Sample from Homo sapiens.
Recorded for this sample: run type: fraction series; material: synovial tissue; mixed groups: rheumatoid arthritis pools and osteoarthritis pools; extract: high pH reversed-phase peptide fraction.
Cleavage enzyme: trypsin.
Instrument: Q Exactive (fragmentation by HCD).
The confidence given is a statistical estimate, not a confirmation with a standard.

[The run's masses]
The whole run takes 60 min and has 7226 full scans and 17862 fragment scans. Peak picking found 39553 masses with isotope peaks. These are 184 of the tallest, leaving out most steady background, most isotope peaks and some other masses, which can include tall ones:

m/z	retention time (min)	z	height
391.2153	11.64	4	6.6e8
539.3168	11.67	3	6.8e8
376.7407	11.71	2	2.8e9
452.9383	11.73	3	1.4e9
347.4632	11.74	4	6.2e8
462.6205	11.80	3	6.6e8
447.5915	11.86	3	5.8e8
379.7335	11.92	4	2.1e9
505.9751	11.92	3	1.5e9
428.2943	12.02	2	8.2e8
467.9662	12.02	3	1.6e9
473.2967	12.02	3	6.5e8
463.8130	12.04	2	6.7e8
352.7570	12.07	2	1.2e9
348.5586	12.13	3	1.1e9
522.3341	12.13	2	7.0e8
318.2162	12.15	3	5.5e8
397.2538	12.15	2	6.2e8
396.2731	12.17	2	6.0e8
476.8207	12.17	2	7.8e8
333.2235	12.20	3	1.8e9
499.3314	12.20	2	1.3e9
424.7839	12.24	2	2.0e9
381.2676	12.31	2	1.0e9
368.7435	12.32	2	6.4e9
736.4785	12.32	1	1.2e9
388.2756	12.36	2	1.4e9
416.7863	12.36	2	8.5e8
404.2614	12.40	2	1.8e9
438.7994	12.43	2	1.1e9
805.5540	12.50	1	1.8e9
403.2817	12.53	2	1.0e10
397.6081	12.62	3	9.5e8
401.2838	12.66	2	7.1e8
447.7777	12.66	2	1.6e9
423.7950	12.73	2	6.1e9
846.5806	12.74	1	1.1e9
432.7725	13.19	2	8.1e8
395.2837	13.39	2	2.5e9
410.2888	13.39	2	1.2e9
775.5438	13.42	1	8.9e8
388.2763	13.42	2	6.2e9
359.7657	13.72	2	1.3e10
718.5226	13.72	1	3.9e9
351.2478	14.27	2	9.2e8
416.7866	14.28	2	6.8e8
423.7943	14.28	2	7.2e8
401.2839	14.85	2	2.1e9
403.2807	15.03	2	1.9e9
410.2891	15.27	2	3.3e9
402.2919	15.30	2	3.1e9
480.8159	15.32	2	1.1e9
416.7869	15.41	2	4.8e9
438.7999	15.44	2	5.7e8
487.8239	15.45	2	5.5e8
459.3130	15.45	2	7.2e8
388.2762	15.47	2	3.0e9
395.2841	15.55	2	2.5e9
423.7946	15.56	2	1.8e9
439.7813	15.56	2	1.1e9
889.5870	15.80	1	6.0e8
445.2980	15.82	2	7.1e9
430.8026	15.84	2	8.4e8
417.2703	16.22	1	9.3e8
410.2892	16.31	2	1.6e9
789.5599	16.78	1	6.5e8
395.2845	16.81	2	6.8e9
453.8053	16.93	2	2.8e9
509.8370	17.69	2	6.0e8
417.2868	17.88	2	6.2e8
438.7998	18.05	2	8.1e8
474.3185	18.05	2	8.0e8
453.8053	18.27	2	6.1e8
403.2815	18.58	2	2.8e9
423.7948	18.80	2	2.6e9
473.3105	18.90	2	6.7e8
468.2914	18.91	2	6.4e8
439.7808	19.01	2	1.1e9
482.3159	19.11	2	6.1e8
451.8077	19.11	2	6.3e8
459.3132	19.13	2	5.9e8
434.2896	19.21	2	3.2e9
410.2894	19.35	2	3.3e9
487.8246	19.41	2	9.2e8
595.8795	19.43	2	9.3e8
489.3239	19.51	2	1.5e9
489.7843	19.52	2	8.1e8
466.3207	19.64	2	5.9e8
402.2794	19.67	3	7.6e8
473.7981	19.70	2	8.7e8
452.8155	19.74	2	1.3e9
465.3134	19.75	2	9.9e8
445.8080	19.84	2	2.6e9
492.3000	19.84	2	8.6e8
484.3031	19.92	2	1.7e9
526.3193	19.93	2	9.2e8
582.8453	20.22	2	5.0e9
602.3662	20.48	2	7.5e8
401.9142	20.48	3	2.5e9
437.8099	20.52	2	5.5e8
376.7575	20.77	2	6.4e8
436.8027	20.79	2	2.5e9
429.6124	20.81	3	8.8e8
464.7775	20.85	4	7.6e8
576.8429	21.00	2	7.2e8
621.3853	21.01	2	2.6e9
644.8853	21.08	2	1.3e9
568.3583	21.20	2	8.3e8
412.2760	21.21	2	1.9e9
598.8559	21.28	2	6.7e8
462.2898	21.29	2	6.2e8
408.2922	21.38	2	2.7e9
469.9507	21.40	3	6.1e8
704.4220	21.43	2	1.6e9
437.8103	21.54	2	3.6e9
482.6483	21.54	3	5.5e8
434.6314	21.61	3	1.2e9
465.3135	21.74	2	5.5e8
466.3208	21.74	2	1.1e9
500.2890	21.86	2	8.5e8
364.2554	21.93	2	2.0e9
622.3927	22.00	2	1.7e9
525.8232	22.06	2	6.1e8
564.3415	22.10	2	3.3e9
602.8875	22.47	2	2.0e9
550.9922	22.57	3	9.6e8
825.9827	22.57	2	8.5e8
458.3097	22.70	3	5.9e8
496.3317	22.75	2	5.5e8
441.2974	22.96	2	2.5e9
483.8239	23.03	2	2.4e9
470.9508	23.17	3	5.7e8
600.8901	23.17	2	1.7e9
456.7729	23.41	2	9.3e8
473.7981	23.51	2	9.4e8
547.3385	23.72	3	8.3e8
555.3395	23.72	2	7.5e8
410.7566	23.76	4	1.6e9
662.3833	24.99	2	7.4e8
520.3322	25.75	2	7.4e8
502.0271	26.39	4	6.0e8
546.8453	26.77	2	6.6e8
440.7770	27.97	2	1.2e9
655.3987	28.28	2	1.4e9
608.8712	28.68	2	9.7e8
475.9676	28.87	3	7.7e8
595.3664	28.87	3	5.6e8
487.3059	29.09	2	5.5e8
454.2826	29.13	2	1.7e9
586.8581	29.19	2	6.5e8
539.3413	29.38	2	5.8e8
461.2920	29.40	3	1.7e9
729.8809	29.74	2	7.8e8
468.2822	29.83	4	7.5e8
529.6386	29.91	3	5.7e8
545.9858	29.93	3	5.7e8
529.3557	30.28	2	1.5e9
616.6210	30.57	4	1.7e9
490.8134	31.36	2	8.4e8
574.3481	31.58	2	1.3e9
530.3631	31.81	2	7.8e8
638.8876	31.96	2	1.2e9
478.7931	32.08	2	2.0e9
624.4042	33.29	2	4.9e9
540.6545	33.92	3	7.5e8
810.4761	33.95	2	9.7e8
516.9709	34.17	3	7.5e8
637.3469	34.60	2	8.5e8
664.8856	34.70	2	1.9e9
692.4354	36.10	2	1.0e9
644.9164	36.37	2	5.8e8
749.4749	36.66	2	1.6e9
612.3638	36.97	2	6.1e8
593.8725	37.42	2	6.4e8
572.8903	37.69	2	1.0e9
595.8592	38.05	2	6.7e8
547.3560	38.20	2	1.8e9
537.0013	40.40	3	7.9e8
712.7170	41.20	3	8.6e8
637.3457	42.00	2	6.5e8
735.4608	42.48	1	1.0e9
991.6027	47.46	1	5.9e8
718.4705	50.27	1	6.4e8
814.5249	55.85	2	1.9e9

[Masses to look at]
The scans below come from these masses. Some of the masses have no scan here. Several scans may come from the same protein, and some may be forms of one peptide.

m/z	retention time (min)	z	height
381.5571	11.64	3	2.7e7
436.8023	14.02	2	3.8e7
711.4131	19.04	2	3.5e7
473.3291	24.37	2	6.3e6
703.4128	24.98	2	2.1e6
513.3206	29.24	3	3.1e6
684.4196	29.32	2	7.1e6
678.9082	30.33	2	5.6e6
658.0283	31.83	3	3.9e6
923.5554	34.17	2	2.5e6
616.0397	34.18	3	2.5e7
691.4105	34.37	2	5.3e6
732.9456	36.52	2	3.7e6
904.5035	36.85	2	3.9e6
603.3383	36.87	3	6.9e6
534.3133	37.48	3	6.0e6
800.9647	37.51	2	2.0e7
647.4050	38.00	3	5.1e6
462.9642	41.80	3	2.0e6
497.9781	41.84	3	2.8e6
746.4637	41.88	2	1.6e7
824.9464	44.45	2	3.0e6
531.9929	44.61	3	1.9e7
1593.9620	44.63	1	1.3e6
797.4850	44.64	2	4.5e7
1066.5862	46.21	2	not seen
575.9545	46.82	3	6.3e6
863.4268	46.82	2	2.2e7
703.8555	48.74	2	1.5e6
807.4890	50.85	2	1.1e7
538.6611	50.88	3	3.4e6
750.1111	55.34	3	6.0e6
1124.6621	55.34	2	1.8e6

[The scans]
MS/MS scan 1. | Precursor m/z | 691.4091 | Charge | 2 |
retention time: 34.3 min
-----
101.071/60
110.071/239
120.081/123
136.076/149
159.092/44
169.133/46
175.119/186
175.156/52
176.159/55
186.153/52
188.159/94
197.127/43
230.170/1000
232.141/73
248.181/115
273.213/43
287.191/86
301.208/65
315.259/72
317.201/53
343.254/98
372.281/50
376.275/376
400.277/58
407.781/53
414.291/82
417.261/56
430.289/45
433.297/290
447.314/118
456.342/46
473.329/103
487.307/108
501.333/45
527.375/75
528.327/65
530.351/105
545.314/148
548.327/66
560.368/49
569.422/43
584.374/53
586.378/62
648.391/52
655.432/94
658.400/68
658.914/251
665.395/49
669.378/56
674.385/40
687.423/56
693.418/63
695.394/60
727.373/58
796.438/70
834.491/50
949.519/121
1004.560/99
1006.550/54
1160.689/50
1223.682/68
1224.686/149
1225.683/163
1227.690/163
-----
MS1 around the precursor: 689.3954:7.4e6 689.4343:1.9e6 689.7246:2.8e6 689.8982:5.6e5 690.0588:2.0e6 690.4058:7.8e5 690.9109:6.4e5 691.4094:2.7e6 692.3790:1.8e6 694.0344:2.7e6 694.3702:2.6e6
Sequence: [+229.1629]-GLSVTFDGK[+229.1629] (99%)
Ions assigned:
mz,ion
120.081,F immonium
230.170,tag ion
287.191,b1+
372.281,a2+
376.275,y1+
400.277,b2+
433.297,y2+
487.307,b3+
548.327,y3+
586.378,b4+
687.423,b5+
695.394,y4+
796.438,y5+
834.491,b6+
949.519,b7+

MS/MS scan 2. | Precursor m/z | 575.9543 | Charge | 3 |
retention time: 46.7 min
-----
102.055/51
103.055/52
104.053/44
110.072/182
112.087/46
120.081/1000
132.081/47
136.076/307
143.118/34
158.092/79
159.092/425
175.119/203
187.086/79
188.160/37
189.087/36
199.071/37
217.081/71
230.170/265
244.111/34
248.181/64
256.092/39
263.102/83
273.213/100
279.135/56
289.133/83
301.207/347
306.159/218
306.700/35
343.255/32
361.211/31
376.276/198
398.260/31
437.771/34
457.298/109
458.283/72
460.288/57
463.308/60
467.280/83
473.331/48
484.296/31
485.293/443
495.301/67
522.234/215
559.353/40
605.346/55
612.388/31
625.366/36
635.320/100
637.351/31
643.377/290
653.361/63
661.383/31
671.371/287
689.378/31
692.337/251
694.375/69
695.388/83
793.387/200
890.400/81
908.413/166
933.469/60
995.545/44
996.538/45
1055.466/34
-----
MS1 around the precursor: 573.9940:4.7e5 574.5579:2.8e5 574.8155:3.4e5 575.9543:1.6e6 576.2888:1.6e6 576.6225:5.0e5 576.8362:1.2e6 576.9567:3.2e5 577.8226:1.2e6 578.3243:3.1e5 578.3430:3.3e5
Sequence: [+229.1629]-APSWFDTGLSEMR (99%)
Ions assigned:
mz,ion
102.055,E immonium
104.053,M immonium
112.087,R-NH3 immonium
120.081,F immonium
158.092,y1-NH3+
159.092,W immonium
175.119,y1+
189.087,internal DT-CO
199.071,internal DT-H2O
217.081,internal DT
230.170,tag ion
263.102,internal FD
273.213,a1+
289.133,y2-NH3+
301.207,b1+
306.159,y2+
398.260,b2+
457.298,a3+
467.280,b3-H2O+
485.293,b3+
522.234,y4+
635.320,y5+
643.377,a4+
653.361,b4-H2O+
671.371,b4+
692.337,y6+
793.387,y7+
890.400,y8-H2O+
908.413,y8+
933.469,b6+

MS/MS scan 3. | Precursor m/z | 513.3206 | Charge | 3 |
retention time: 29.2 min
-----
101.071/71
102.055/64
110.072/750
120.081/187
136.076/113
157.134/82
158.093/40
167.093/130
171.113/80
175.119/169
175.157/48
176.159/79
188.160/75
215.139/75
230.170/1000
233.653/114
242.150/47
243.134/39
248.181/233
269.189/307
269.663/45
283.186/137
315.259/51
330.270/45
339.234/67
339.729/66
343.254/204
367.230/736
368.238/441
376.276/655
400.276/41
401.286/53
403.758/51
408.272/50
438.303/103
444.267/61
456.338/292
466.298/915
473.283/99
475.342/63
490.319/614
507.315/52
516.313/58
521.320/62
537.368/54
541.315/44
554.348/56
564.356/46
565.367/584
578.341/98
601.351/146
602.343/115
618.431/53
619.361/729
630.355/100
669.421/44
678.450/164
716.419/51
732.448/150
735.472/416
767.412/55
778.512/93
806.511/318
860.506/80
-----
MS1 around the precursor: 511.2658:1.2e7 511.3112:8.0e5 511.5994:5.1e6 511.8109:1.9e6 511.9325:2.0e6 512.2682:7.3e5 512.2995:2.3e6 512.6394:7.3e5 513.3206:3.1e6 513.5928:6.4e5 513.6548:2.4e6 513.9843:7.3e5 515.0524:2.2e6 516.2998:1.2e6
Sequence: [+229.1629]-HVVLGAIENK[+229.1629] (99%)
Ions assigned:
mz,ion
102.055,E immonium
110.072,H immonium
171.113,internal LG
215.139,internal IE-CO
230.170,tag ion
233.653,b2++
242.150,internal LGA
243.134,internal IE
283.186,b3++
339.234,a1+
339.729,b4++
367.230,b1+
368.238,b5++
376.276,y1+
403.758,b6++
438.303,a2+
466.298,b2+
490.319,y2+
507.315,parent-H2O+++
537.368,a3+
565.367,b3+
601.351,y3-H2O+
619.361,y3+
678.450,b4+
732.448,y4+
735.472,b5+
778.512,a6+
806.511,b6+
860.506,y6+

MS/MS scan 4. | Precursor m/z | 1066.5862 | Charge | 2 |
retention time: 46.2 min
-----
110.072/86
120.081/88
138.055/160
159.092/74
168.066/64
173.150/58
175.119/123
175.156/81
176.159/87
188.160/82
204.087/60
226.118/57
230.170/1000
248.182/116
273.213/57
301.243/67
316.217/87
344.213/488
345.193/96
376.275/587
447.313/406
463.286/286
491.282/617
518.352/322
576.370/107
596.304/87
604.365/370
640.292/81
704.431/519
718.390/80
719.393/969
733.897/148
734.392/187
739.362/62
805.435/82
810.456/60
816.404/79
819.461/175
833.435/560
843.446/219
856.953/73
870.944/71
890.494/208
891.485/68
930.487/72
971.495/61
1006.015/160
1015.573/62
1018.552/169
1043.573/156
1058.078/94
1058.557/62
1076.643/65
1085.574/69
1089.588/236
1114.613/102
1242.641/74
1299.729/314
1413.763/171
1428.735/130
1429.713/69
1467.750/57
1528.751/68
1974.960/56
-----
Sequence: [+229.1629]-NFIN[+0.9840]NPLAQADWAAK[+229.1629] (99%)
Ions assigned:
mz,ion
120.081,F immonium
159.092,W immonium
230.170,tag ion
316.217,a1+
344.213,b1+
376.275,y1+
447.313,y2+
463.286,a2+
491.282,b2+
518.352,y3+
576.370,a3+
596.304,internal PLAQAD
604.365,b3+
704.431,y4+
719.393,b4+
816.404,b5-NH3+
819.461,y5+
833.435,b5+
890.494,y6+
930.487,b6+
1015.573,a7+
1018.552,y7+
1043.573,b7+
1058.078,parent-NH3++
1089.588,y8+
1114.613,b8+
1299.729,y10+
1413.763,y11+
1428.735,b11+

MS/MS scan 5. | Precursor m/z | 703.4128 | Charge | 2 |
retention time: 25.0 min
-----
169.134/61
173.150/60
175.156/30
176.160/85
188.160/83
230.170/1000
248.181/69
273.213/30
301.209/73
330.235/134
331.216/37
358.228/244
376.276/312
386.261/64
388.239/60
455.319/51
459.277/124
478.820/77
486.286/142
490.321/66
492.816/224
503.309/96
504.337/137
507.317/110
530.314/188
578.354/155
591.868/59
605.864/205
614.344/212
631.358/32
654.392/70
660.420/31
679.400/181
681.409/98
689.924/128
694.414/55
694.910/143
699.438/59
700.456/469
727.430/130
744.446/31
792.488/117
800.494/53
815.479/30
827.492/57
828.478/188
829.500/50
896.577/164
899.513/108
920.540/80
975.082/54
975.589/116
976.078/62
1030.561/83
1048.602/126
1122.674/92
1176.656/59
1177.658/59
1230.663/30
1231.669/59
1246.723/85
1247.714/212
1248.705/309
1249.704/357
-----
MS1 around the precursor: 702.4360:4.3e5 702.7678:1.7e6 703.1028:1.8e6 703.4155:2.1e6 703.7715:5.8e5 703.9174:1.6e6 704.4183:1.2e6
Sequence: [+229.1629]-QQQLTAMK[+229.1629] (99%)
Ions assigned:
mz,ion
230.170,tag ion
330.235,a1+
358.228,b1+
376.276,y1+
486.286,b2+
507.317,y2+
578.354,y3+
614.344,b3+
679.400,y4+
694.414,parent-H2O++
694.910,parent-NH3++
699.438,a4+
727.430,b4+
792.488,y5+
828.478,b5+
899.513,b6+
920.540,y6+
1030.561,b7+
1048.602,y7+

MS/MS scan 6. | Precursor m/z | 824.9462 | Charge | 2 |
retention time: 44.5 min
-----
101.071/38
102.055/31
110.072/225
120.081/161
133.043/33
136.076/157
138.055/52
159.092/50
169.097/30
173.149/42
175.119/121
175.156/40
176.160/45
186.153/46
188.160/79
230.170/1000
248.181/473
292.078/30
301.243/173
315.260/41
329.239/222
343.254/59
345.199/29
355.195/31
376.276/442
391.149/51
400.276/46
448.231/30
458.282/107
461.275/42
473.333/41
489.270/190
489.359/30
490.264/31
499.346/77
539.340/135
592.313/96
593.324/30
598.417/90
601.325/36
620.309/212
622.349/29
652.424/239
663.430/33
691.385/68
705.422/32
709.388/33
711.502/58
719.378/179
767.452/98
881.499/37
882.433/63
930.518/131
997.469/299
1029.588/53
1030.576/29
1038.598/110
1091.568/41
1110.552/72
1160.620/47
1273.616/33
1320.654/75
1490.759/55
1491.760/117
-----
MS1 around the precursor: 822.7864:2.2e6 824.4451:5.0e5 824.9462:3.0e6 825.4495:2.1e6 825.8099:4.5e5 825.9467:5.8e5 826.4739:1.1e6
Sequence: [+229.1629]-VC[+57.0215]MVYDLYK[+229.1629] (99%)
Ions assigned:
mz,ion
133.043,C(cam) immonium
136.076,Y immonium
230.170,tag ion
292.078,internal C[+57.0215]M
301.243,a1+
329.239,b1+
376.276,y1+
391.149,internal C[+57.0215]MV
461.275,a2+
489.270,b2+
539.340,y2+
592.313,a3+
620.309,b3+
652.424,y3+
691.385,a4+
719.378,b4+
767.452,y4+
930.518,y5+
997.469,b6+
1029.588,y6+
1110.552,b7+
1160.620,y7+
1273.616,b8+
1320.654,y8+

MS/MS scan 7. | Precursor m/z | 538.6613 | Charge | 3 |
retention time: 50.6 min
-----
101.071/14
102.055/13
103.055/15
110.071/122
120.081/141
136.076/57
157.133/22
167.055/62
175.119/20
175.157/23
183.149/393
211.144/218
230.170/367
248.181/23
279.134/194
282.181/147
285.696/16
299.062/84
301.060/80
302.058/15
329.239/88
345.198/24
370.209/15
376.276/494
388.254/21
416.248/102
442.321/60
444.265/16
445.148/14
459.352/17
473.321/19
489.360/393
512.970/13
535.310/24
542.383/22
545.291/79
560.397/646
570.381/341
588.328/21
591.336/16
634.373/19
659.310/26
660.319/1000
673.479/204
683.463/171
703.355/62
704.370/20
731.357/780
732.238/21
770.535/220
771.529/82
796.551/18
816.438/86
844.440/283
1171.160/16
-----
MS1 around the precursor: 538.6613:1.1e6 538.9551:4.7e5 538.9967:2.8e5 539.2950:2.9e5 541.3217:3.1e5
Sequence: [+229.1629]-WEDAIPLALK[+229.1629] (99%)
Ions assigned:
mz,ion
102.055,E immonium
183.149,internal IP-CO
211.144,internal IP
230.170,tag ion
282.181,internal AIP
376.276,y1+
388.254,a1+
416.248,b1+
489.360,y2+
542.383,y3-H2O+
545.291,b2+
560.397,y3+
660.319,b3+
673.479,y4+
731.357,b4+
770.535,y5+
844.440,b5+

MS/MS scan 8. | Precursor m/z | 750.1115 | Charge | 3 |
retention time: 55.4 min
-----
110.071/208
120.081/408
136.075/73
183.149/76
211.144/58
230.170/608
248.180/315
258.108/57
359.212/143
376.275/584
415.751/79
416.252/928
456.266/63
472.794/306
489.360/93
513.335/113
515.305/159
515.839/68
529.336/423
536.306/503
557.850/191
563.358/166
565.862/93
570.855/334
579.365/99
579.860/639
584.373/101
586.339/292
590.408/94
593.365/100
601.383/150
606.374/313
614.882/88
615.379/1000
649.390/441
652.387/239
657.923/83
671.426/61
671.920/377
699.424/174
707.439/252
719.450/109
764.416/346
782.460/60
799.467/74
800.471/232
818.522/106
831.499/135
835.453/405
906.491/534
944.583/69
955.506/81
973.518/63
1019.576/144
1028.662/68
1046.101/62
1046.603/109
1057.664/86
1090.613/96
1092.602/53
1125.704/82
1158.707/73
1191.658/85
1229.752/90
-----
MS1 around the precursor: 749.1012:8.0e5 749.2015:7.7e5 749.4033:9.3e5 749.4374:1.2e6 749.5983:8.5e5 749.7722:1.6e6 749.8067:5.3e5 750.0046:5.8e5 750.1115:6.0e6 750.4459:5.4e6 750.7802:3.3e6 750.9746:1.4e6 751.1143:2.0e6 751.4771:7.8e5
Sequence: [+229.1629]-EK[+229.1629]DILTAIAADLC[+57.0215]K[+229.1629] (99%)
Ions assigned:
mz,ion
230.170,tag ion
258.108,internal AAD
359.212,b1+
376.275,y1+
416.252,b3++
472.794,b4++
529.336,b5++
536.306,y2+
570.855,b6-H2O++
579.860,b6++
606.374,b7-H2O++
615.379,b7++
649.390,y3+
671.920,b8++
707.439,b9++
764.416,y4+
800.471,b11++
831.499,b3+
835.453,y5+
906.491,y6+
944.583,b4+
1019.576,y7+
1057.664,b5+
1090.613,y8+
1158.707,b6+
1191.658,y9+
1229.752,b7+

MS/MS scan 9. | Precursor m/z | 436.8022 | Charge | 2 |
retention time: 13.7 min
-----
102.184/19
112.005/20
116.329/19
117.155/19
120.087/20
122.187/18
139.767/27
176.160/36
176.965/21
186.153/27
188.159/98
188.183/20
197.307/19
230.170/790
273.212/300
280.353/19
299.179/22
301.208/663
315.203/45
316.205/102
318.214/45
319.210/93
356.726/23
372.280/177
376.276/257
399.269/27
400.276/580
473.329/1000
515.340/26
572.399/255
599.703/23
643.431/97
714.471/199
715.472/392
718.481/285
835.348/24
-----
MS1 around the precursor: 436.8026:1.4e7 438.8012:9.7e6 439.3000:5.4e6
Sequence: not identified

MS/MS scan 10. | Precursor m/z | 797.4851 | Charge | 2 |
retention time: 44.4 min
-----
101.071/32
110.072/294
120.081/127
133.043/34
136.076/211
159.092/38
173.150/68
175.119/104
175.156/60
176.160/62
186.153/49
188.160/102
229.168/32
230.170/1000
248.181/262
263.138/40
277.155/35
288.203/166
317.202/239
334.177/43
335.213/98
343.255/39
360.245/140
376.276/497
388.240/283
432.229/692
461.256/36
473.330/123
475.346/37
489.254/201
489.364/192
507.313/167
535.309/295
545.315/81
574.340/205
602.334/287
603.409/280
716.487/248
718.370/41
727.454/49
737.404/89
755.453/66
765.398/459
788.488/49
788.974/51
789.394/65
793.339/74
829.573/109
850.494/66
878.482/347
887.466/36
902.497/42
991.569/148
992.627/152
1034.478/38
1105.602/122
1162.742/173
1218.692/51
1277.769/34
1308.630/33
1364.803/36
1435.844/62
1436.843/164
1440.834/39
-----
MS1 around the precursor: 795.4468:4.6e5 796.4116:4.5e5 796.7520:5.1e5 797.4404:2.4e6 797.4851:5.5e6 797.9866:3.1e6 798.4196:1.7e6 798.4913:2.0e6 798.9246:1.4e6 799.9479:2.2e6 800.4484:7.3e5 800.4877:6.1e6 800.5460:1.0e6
Sequence: [+229.1629]-SDGIYIINLK[+229.1629] (99%)
Ions assigned:
mz,ion
136.076,Y immonium
230.170,tag ion
277.155,internal IY
317.202,b1+
334.177,internal GIY
376.276,y1+
432.229,b2+
461.256,a3+
489.254,b3+
489.364,y2+
574.340,a4+
602.334,b4+
603.409,y3+
716.487,y4+
737.404,a5+
765.398,b5+
788.974,parent-NH3++
829.573,y5+
878.482,b6+
991.569,b7+
992.627,y6+
1105.602,b8+
1162.742,y8+
1218.692,b9+
1277.769,y9+

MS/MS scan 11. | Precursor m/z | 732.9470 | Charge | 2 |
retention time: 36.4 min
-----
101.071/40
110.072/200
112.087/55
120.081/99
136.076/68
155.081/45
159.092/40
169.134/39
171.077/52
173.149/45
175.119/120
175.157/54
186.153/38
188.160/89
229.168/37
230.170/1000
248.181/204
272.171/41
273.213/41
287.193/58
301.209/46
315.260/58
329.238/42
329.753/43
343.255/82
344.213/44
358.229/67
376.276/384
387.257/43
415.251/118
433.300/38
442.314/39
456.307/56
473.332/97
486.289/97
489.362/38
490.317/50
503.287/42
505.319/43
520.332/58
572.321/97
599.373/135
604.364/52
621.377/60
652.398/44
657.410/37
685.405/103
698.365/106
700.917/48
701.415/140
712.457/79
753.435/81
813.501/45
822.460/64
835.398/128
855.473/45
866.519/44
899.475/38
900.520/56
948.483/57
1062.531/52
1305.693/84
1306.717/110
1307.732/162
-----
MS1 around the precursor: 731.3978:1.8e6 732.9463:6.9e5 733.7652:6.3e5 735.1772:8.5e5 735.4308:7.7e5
Sequence: [+229.1629]-GQALITFEK[+229.1629] (99%)
Ions assigned:
mz,ion
101.071,Q immonium
120.081,F immonium
230.170,tag ion
287.193,b1+
376.276,y1+
387.257,a2+
415.251,b2+
486.289,b3+
505.319,y2+
599.373,b4+
712.457,b5+
753.435,y4+
813.501,b6+
866.519,y5+

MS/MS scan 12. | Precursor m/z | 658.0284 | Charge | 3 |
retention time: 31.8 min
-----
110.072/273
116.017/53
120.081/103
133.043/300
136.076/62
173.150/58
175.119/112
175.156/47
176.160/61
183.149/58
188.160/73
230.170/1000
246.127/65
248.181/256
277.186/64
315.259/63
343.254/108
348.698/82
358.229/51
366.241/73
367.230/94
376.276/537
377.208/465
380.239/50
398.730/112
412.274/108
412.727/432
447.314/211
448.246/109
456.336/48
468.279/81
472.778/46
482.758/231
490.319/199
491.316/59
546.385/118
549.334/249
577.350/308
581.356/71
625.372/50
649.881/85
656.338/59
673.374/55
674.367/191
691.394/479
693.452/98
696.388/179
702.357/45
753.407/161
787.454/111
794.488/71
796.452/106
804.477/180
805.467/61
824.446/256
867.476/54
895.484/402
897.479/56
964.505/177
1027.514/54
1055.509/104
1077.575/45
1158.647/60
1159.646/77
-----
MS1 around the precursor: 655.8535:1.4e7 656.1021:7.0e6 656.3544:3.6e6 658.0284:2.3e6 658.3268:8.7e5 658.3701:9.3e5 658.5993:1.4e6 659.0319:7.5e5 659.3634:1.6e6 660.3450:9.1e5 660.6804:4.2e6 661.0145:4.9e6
Sequence: [+229.1629]-HTLDGAAC[+57.0215]LLNSNK[+229.1629] (99%)
Ions assigned:
mz,ion
110.072,H immonium
133.043,C(cam) immonium
230.170,tag ion
348.698,b4++
367.230,b1+
376.276,y1+
377.208,b5++
412.727,b6++
448.246,b7++
468.279,b2+
490.319,y2+
577.350,y3+
581.356,b3+
674.367,y4-NH3+
691.394,y4+
696.388,b4+
753.407,b5+
787.454,y5-NH3+
796.452,a6+
804.477,y5+
824.446,b6+
895.484,b7+
1027.514,a8+
1055.509,b8+

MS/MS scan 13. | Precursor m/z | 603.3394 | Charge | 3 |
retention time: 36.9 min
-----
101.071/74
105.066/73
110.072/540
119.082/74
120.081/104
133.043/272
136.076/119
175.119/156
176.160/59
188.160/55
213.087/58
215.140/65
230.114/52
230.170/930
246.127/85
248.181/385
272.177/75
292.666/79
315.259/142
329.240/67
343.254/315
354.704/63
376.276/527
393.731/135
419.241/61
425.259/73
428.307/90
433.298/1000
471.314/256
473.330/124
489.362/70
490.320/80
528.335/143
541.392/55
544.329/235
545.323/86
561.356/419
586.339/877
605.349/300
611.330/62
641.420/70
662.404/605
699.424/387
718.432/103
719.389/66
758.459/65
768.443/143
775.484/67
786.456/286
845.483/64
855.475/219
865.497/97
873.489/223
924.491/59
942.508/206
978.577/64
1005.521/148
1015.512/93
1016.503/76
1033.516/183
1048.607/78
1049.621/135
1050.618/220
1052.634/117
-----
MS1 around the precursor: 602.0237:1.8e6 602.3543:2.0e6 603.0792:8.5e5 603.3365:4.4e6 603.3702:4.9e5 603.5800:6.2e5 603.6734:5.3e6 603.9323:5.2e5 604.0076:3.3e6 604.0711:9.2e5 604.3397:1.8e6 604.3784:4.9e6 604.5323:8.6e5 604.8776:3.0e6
Sequence: [+229.1629]-LQDLSSC[+57.0215]ITQGK[+229.1629] (99%)
Ions assigned:
mz,ion
101.071,Q immonium
133.043,C(cam) immonium
215.140,internal IT
230.114,internal TQ
230.170,tag ion
315.259,a1+
343.254,b1+
376.276,y1+
433.298,y2+
471.314,b2+
544.329,y3-NH3+
561.356,y3+
586.339,b3+
662.404,y4+
699.424,b4+
758.459,y5-NH3+
768.443,b5-H2O+
775.484,y5+
786.456,b5+
855.475,b6-H2O+
873.489,b6+
1005.521,y7-NH3+
1015.512,b7-H2O+
1033.516,b7+

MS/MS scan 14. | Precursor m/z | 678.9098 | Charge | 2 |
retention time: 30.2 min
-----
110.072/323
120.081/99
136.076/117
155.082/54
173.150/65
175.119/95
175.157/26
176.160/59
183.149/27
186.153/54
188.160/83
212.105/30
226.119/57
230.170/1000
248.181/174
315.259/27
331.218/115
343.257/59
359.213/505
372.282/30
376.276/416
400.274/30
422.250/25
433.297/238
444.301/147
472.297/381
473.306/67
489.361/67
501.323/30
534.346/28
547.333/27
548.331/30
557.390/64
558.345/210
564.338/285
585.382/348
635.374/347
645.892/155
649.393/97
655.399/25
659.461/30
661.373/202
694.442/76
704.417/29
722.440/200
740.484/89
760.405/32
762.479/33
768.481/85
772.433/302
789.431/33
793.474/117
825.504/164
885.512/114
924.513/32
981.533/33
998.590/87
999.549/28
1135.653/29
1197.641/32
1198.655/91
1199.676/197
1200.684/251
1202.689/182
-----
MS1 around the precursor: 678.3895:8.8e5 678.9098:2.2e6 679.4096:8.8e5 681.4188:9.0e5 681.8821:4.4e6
Sequence: [+229.1629]-EILHAMGK[+229.1629] (99%)
Ions assigned:
mz,ion
110.072,H immonium
230.170,tag ion
331.218,a1+
359.213,b1+
376.276,y1+
433.297,y2+
444.301,a2+
472.297,b2+
557.390,a3+
564.338,y3+
585.382,b3+
635.374,y4+
694.442,a4+
722.440,b4+
772.433,y5+
793.474,b5+
885.512,y6+
924.513,b6+
981.533,b7+
998.590,y7+

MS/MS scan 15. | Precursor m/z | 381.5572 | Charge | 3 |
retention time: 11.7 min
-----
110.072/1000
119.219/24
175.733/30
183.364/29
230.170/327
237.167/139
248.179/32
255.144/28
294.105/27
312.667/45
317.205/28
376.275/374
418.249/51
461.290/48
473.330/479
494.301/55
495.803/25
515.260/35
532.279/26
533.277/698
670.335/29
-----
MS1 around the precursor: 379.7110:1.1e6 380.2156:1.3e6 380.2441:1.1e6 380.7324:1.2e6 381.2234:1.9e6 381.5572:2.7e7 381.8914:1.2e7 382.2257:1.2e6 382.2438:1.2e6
Sequence: [+229.1629]-GPDGNPK[+229.1629] (30%)
Ions assigned:
mz,ion
230.170,tag ion
237.167,y2++
376.275,y1+
473.330,y2+
670.335,b5+

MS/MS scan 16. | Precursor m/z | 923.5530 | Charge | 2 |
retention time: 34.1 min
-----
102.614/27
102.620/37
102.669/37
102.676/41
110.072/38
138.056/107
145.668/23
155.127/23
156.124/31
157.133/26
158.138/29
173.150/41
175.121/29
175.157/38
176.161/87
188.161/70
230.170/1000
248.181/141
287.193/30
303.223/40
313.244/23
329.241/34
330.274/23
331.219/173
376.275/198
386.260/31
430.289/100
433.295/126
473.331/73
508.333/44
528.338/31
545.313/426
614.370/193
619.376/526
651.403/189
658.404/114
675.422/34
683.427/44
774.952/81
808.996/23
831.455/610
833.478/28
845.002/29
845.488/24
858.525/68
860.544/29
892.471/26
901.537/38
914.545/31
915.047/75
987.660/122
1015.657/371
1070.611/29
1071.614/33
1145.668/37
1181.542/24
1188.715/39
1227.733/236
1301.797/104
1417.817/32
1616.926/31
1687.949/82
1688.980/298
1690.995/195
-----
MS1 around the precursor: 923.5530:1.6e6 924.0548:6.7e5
Sequence: [+229.1629]-TVDLK[+229.1629]PDWGK[+229.1629] (99%)
Ions assigned:
mz,ion
230.170,tag ion
303.223,a1+
331.219,b1+
376.275,y1+
430.289,b2+
433.295,y2+
508.333,b5++
545.313,b3+
614.370,b7++
619.376,y3+
651.403,y7++
683.427,internal DLK[+229.1629]P
831.455,y5+
914.545,parent-H2O++
915.047,parent-NH3++
987.660,a5+
1015.657,b5+
1188.715,y6+
1227.733,b7+
1301.797,y7+

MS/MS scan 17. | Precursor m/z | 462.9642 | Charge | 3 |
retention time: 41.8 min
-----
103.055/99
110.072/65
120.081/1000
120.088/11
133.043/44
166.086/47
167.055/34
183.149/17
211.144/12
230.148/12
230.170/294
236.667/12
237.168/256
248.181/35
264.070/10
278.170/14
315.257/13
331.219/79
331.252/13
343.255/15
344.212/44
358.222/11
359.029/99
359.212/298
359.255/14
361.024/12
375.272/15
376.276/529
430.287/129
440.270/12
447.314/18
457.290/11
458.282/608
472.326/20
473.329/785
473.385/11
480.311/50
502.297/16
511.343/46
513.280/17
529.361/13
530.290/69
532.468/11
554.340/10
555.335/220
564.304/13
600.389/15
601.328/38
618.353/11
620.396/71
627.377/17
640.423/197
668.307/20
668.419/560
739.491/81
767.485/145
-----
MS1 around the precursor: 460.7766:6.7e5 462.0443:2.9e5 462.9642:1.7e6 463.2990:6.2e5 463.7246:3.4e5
Sequence: [+229.1629]-EVPLVFPK[+229.1629] (99%)
Ions assigned:
mz,ion
120.081,F immonium
183.149,internal PL-CO
211.144,internal PL
230.170,tag ion
237.168,y2++
331.219,a1+
359.212,b1+
376.276,y1+
430.287,a2+
440.270,b2-H2O+
457.290,parent-NH3+++
458.282,b2+
473.329,y2+
555.335,b3+
620.396,y3+
640.423,a4+
668.419,b4+
739.491,a5+
767.485,b5+

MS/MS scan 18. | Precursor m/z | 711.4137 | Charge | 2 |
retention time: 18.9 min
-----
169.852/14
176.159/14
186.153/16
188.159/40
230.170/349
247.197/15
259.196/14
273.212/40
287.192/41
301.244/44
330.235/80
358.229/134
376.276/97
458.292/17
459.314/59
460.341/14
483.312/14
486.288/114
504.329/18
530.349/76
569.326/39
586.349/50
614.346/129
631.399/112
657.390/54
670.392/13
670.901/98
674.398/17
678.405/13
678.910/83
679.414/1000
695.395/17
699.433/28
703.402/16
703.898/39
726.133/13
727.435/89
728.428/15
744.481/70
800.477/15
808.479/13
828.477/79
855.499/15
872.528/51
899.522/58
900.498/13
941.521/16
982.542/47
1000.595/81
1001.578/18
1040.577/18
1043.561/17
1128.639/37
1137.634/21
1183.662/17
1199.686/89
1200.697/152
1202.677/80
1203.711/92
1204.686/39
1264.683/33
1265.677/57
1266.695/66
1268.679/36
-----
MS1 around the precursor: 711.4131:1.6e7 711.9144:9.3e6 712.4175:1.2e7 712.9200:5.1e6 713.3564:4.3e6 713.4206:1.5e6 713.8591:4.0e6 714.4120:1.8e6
Compared with scan 5, the neutral mass is about 16.00 Da heavier. The peaks in common include that scan's b1+, b2+, b3+, b4+, b5+, b6+ and y1+. Shifted by that mass: that scan's y4+ to 695.395, y5+ to 808.479.
Sequence: [+229.1629]-QQQLTAM[+15.9949]K[+229.1629] (99%)
Ions assigned:
mz,ion
230.170,tag ion
330.235,a1+
358.229,b1+
376.276,y1+
458.292,a2+
459.314,y2-CH4SO+
486.288,b2+
530.349,y3-CH4SO+
586.349,a3+
614.346,b3+
631.399,y4-CH4SO+
679.414,parent-CH4SO++
695.395,y4+
699.433,a4+
727.435,b4+
744.481,y5-CH4SO+
808.479,y5+
828.477,b5+
899.522,b6+
1000.595,y7-CH4SO+

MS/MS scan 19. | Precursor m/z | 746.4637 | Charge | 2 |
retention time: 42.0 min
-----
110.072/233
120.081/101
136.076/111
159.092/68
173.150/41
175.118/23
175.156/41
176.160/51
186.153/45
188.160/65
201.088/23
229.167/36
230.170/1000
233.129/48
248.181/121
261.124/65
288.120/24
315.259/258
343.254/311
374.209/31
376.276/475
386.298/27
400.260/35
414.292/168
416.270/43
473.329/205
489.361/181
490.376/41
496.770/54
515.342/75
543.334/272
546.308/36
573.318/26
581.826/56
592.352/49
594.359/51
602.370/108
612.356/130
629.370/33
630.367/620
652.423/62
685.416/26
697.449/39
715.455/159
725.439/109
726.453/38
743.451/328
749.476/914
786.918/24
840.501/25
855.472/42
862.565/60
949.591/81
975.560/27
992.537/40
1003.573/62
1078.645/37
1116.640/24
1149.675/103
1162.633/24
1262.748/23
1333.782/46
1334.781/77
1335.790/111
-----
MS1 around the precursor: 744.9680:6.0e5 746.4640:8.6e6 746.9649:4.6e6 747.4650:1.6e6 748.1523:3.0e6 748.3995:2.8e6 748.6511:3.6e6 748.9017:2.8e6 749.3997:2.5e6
Sequence: [+229.1629]-IAESIPYLK[+229.1629] (99%)
Ions assigned:
mz,ion
136.076,Y immonium
201.088,internal AE
230.170,tag ion
233.129,internal PY-CO
261.124,internal PY
288.120,internal AES
315.259,a1+
343.254,b1+
374.209,internal IPY
376.276,y1+
386.298,a2+
414.292,b2+
489.361,y2+
515.342,a3+
543.334,b3+
602.370,a4+
612.356,b4-H2O+
630.367,b4+
652.423,y3+
715.455,a5+
725.439,b5-H2O+
743.451,b5+
749.476,y4+
840.501,b6+
862.565,y5+
949.591,y6+
1003.573,b7+
1078.645,y7+
1149.675,y8+

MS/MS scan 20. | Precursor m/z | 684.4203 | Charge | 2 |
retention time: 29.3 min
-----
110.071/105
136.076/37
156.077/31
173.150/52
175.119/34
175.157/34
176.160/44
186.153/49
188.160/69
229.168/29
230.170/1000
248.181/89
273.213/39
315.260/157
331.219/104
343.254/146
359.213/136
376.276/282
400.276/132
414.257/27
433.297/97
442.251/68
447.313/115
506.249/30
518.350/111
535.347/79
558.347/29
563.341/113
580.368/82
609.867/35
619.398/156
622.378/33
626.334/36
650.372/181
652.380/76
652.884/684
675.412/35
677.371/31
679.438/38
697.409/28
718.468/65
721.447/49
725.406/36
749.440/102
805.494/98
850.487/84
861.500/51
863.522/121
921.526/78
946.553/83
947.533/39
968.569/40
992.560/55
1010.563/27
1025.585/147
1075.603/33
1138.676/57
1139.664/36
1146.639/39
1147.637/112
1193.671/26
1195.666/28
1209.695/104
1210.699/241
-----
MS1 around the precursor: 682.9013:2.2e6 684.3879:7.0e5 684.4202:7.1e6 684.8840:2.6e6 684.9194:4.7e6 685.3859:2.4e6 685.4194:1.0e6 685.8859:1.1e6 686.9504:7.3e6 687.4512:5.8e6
Sequence: [+229.1629]-LGYSVTAAK[+229.1629] (99%)
Ions assigned:
mz,ion
136.076,Y immonium
230.170,tag ion
315.260,a1+
343.254,b1+
376.276,y1+
400.276,b2+
447.313,y2+
518.350,y3+
535.347,a3+
563.341,b3+
619.398,y4+
622.378,a4+
650.372,b4+
675.412,parent-H2O++
718.468,y5+
721.447,a5+
749.440,b5+
805.494,y6+
850.487,b6+
921.526,b7+
968.569,y7+
992.560,b8+
1025.585,y8+

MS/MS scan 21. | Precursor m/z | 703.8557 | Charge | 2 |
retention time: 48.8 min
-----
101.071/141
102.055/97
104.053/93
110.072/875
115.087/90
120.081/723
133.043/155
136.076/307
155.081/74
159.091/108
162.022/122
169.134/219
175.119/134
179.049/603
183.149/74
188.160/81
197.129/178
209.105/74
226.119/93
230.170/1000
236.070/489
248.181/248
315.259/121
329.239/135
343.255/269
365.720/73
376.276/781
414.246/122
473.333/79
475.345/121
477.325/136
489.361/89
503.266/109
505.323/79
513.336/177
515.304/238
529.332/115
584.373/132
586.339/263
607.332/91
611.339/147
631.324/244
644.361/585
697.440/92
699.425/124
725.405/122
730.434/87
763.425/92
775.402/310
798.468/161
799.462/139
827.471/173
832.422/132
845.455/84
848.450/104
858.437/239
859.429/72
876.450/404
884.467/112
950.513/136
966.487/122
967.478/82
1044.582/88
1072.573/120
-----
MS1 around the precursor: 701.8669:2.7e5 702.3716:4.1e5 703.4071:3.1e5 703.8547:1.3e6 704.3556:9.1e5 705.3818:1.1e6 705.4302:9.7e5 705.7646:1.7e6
Sequence: [+229.1629]-IWDMTPVVGC[+57.0215] (99%)
Ions assigned:
mz,ion
104.053,M immonium
133.043,C(cam) immonium
159.091,W immonium
179.049,y1+
230.170,tag ion
236.070,y2+
315.259,a1+
343.255,b1+
529.332,b2+
644.361,b3+
775.402,b4+
848.450,a5+
858.437,b5-H2O+
876.450,b5+
1044.582,a7+
1072.573,b7+

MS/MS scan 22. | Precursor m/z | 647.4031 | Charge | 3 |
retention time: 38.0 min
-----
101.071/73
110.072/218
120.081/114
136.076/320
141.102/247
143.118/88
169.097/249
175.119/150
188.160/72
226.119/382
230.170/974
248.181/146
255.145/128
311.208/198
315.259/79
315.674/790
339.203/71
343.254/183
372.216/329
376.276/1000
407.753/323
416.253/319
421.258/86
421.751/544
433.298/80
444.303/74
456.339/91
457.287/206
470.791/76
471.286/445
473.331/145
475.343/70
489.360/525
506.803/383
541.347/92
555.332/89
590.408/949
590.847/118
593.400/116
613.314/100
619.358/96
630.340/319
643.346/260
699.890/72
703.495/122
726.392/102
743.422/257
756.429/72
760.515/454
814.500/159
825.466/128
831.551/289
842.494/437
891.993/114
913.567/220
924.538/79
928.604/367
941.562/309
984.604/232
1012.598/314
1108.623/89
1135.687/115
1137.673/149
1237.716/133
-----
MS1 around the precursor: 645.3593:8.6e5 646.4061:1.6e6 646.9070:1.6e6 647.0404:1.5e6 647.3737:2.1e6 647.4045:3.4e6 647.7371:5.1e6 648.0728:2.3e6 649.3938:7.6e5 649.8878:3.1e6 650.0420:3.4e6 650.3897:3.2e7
Sequence: [+229.1629]-REDLVVAPAGITLK[+229.1629] (99%)
Ions assigned:
mz,ion
141.102,internal AP-CO
169.097,internal AP
226.119,internal PAG
230.170,tag ion
315.674,b3++
339.203,internal VAPA
372.216,b4++
376.276,y1+
421.751,b5++
471.286,b6++
489.360,y2+
506.803,b7++
541.347,y9-NH3++
555.332,b8++
590.408,y3+
590.847,b9++
613.314,b3-NH3+
619.358,b10++
630.340,b3+
703.495,y4+
726.392,b4-NH3+
743.422,b4+
760.515,y5+
814.500,a5+
825.466,b5-NH3+
831.551,y6+
842.494,b5+
913.567,a6+
924.538,b6-NH3+
928.604,y7+
941.562,b6+
984.604,a7+
1012.598,b7+
1237.716,b10+

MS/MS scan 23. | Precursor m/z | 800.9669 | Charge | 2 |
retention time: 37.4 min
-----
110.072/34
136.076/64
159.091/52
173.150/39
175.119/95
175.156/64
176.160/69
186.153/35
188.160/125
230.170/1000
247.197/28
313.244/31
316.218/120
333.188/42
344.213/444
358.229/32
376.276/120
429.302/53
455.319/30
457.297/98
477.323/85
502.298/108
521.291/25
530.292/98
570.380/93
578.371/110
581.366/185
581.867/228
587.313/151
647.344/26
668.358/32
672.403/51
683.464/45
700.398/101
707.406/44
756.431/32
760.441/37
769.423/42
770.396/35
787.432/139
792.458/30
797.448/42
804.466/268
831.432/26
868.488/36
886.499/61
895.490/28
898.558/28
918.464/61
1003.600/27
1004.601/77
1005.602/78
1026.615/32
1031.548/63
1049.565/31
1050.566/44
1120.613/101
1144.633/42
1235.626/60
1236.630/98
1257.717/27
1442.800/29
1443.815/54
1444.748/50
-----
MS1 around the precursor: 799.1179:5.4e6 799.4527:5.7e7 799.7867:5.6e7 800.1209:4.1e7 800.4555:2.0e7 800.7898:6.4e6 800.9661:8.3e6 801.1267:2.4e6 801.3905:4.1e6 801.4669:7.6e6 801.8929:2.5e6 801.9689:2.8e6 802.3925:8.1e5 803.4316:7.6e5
Sequence: [+229.1629]-NLLLSGAQLEASR (99%)
Ions assigned:
mz,ion
175.119,y1+
230.170,tag ion
316.218,a1+
333.188,y3+
344.213,b1+
429.302,a2+
457.297,b2+
570.380,b3+
683.464,b4+
792.458,parent-NH3++
831.432,y8+
898.558,b7+
918.464,y9+
1026.615,b8+
1031.548,y10+
1144.633,y11+
1257.717,y12+

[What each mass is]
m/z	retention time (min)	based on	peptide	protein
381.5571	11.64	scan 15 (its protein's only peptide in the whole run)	[+229.1629]-GPDGNPK[+229.1629] (only a guess)	TRMT2B, if the peptide is right (rests on one peptide)
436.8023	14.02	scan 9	unassigned	-
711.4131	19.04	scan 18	[+229.1629]-QQQLTAM[+15.9949]K[+229.1629]	MYH9 (or a close relative)
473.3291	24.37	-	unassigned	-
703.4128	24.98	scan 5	[+229.1629]-QQQLTAMK[+229.1629]	MYH9 (or a close relative)
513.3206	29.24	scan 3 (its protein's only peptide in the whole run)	[+229.1629]-HVVLGAIENK[+229.1629]	NAA10 (rests on one peptide)
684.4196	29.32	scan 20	[+229.1629]-LGYSVTAAK[+229.1629]	SFXN3
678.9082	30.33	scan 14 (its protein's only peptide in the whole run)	[+229.1629]-EILHAMGK[+229.1629]	MAOB (rests on one peptide)
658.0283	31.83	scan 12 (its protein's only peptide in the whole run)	[+229.1629]-HTLDGAAC[+57.0215]LLNSNK[+229.1629]	MOB4 (rests on one peptide)
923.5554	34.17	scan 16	[+229.1629]-TVDLK[+229.1629]PDWGK[+229.1629]	STIP1
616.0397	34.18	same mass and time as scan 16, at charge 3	[+229.1629]-TVDLK[+229.1629]PDWGK[+229.1629]	STIP1
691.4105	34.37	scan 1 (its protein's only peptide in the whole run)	[+229.1629]-GLSVTFDGK[+229.1629]	SETD3 (rests on one peptide)
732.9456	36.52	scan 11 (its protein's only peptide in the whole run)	[+229.1629]-GQALITFEK[+229.1629]	NMI (rests on one peptide)
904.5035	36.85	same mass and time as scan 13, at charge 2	[+229.1629]-LQDLSSC[+57.0215]ITQGK[+229.1629]	PML
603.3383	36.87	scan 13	[+229.1629]-LQDLSSC[+57.0215]ITQGK[+229.1629]	PML
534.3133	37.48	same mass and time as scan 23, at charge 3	[+229.1629]-NLLLSGAQLEASR	SFXN3
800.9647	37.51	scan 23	[+229.1629]-NLLLSGAQLEASR	SFXN3
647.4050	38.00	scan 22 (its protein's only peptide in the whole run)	[+229.1629]-REDLVVAPAGITLK[+229.1629]	IMPDH2 (rests on one peptide)
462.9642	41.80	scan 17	[+229.1629]-EVPLVFPK[+229.1629]	ACOT9
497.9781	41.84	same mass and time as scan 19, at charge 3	[+229.1629]-IAESIPYLK[+229.1629]	ASPH
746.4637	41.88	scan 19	[+229.1629]-IAESIPYLK[+229.1629]	ASPH
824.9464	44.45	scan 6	[+229.1629]-VC[+57.0215]MVYDLYK[+229.1629]	ATIC
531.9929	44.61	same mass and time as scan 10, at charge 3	[+229.1629]-SDGIYIINLK[+229.1629]	RPSA (or a close relative)
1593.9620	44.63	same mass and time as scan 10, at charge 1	[+229.1629]-SDGIYIINLK[+229.1629]	RPSA (or a close relative)
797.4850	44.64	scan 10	[+229.1629]-SDGIYIINLK[+229.1629]	RPSA (or a close relative)
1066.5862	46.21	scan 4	[+229.1629]-NFIN[+0.9840]NPLAQADWAAK[+229.1629]	MYH9
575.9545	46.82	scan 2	[+229.1629]-APSWFDTGLSEMR	CRYAB
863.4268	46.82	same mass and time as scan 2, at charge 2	[+229.1629]-APSWFDTGLSEMR	CRYAB
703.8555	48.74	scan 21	[+229.1629]-IWDMTPVVGC[+57.0215]	WDFY1
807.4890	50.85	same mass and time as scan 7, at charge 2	[+229.1629]-WEDAIPLALK[+229.1629]	LTA4H
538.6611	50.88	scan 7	[+229.1629]-WEDAIPLALK[+229.1629]	LTA4H
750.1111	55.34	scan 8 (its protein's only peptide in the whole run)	[+229.1629]-EK[+229.1629]DILTAIAADLC[+57.0215]K[+229.1629]	ALDH3A2 (rests on one peptide)
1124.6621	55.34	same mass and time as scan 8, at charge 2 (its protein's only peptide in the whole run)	[+229.1629]-EK[+229.1629]DILTAIAADLC[+57.0215]K[+229.1629]	ALDH3A2 (rests on one peptide)

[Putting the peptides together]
- Scans 4, 5 and 18: 2 peptides of Myosin-9 (MYH9, P35579). These scans cover residues 15-29 and 803-810 of its 1960 residues. 1 of the peptides could also come from a close relative.
- Scans 20 and 23: 2 peptides of Sideroflexin-3 (SFXN3, Q9BWM7). These scans cover residues 35-47 and 214-222 of its 321 residues.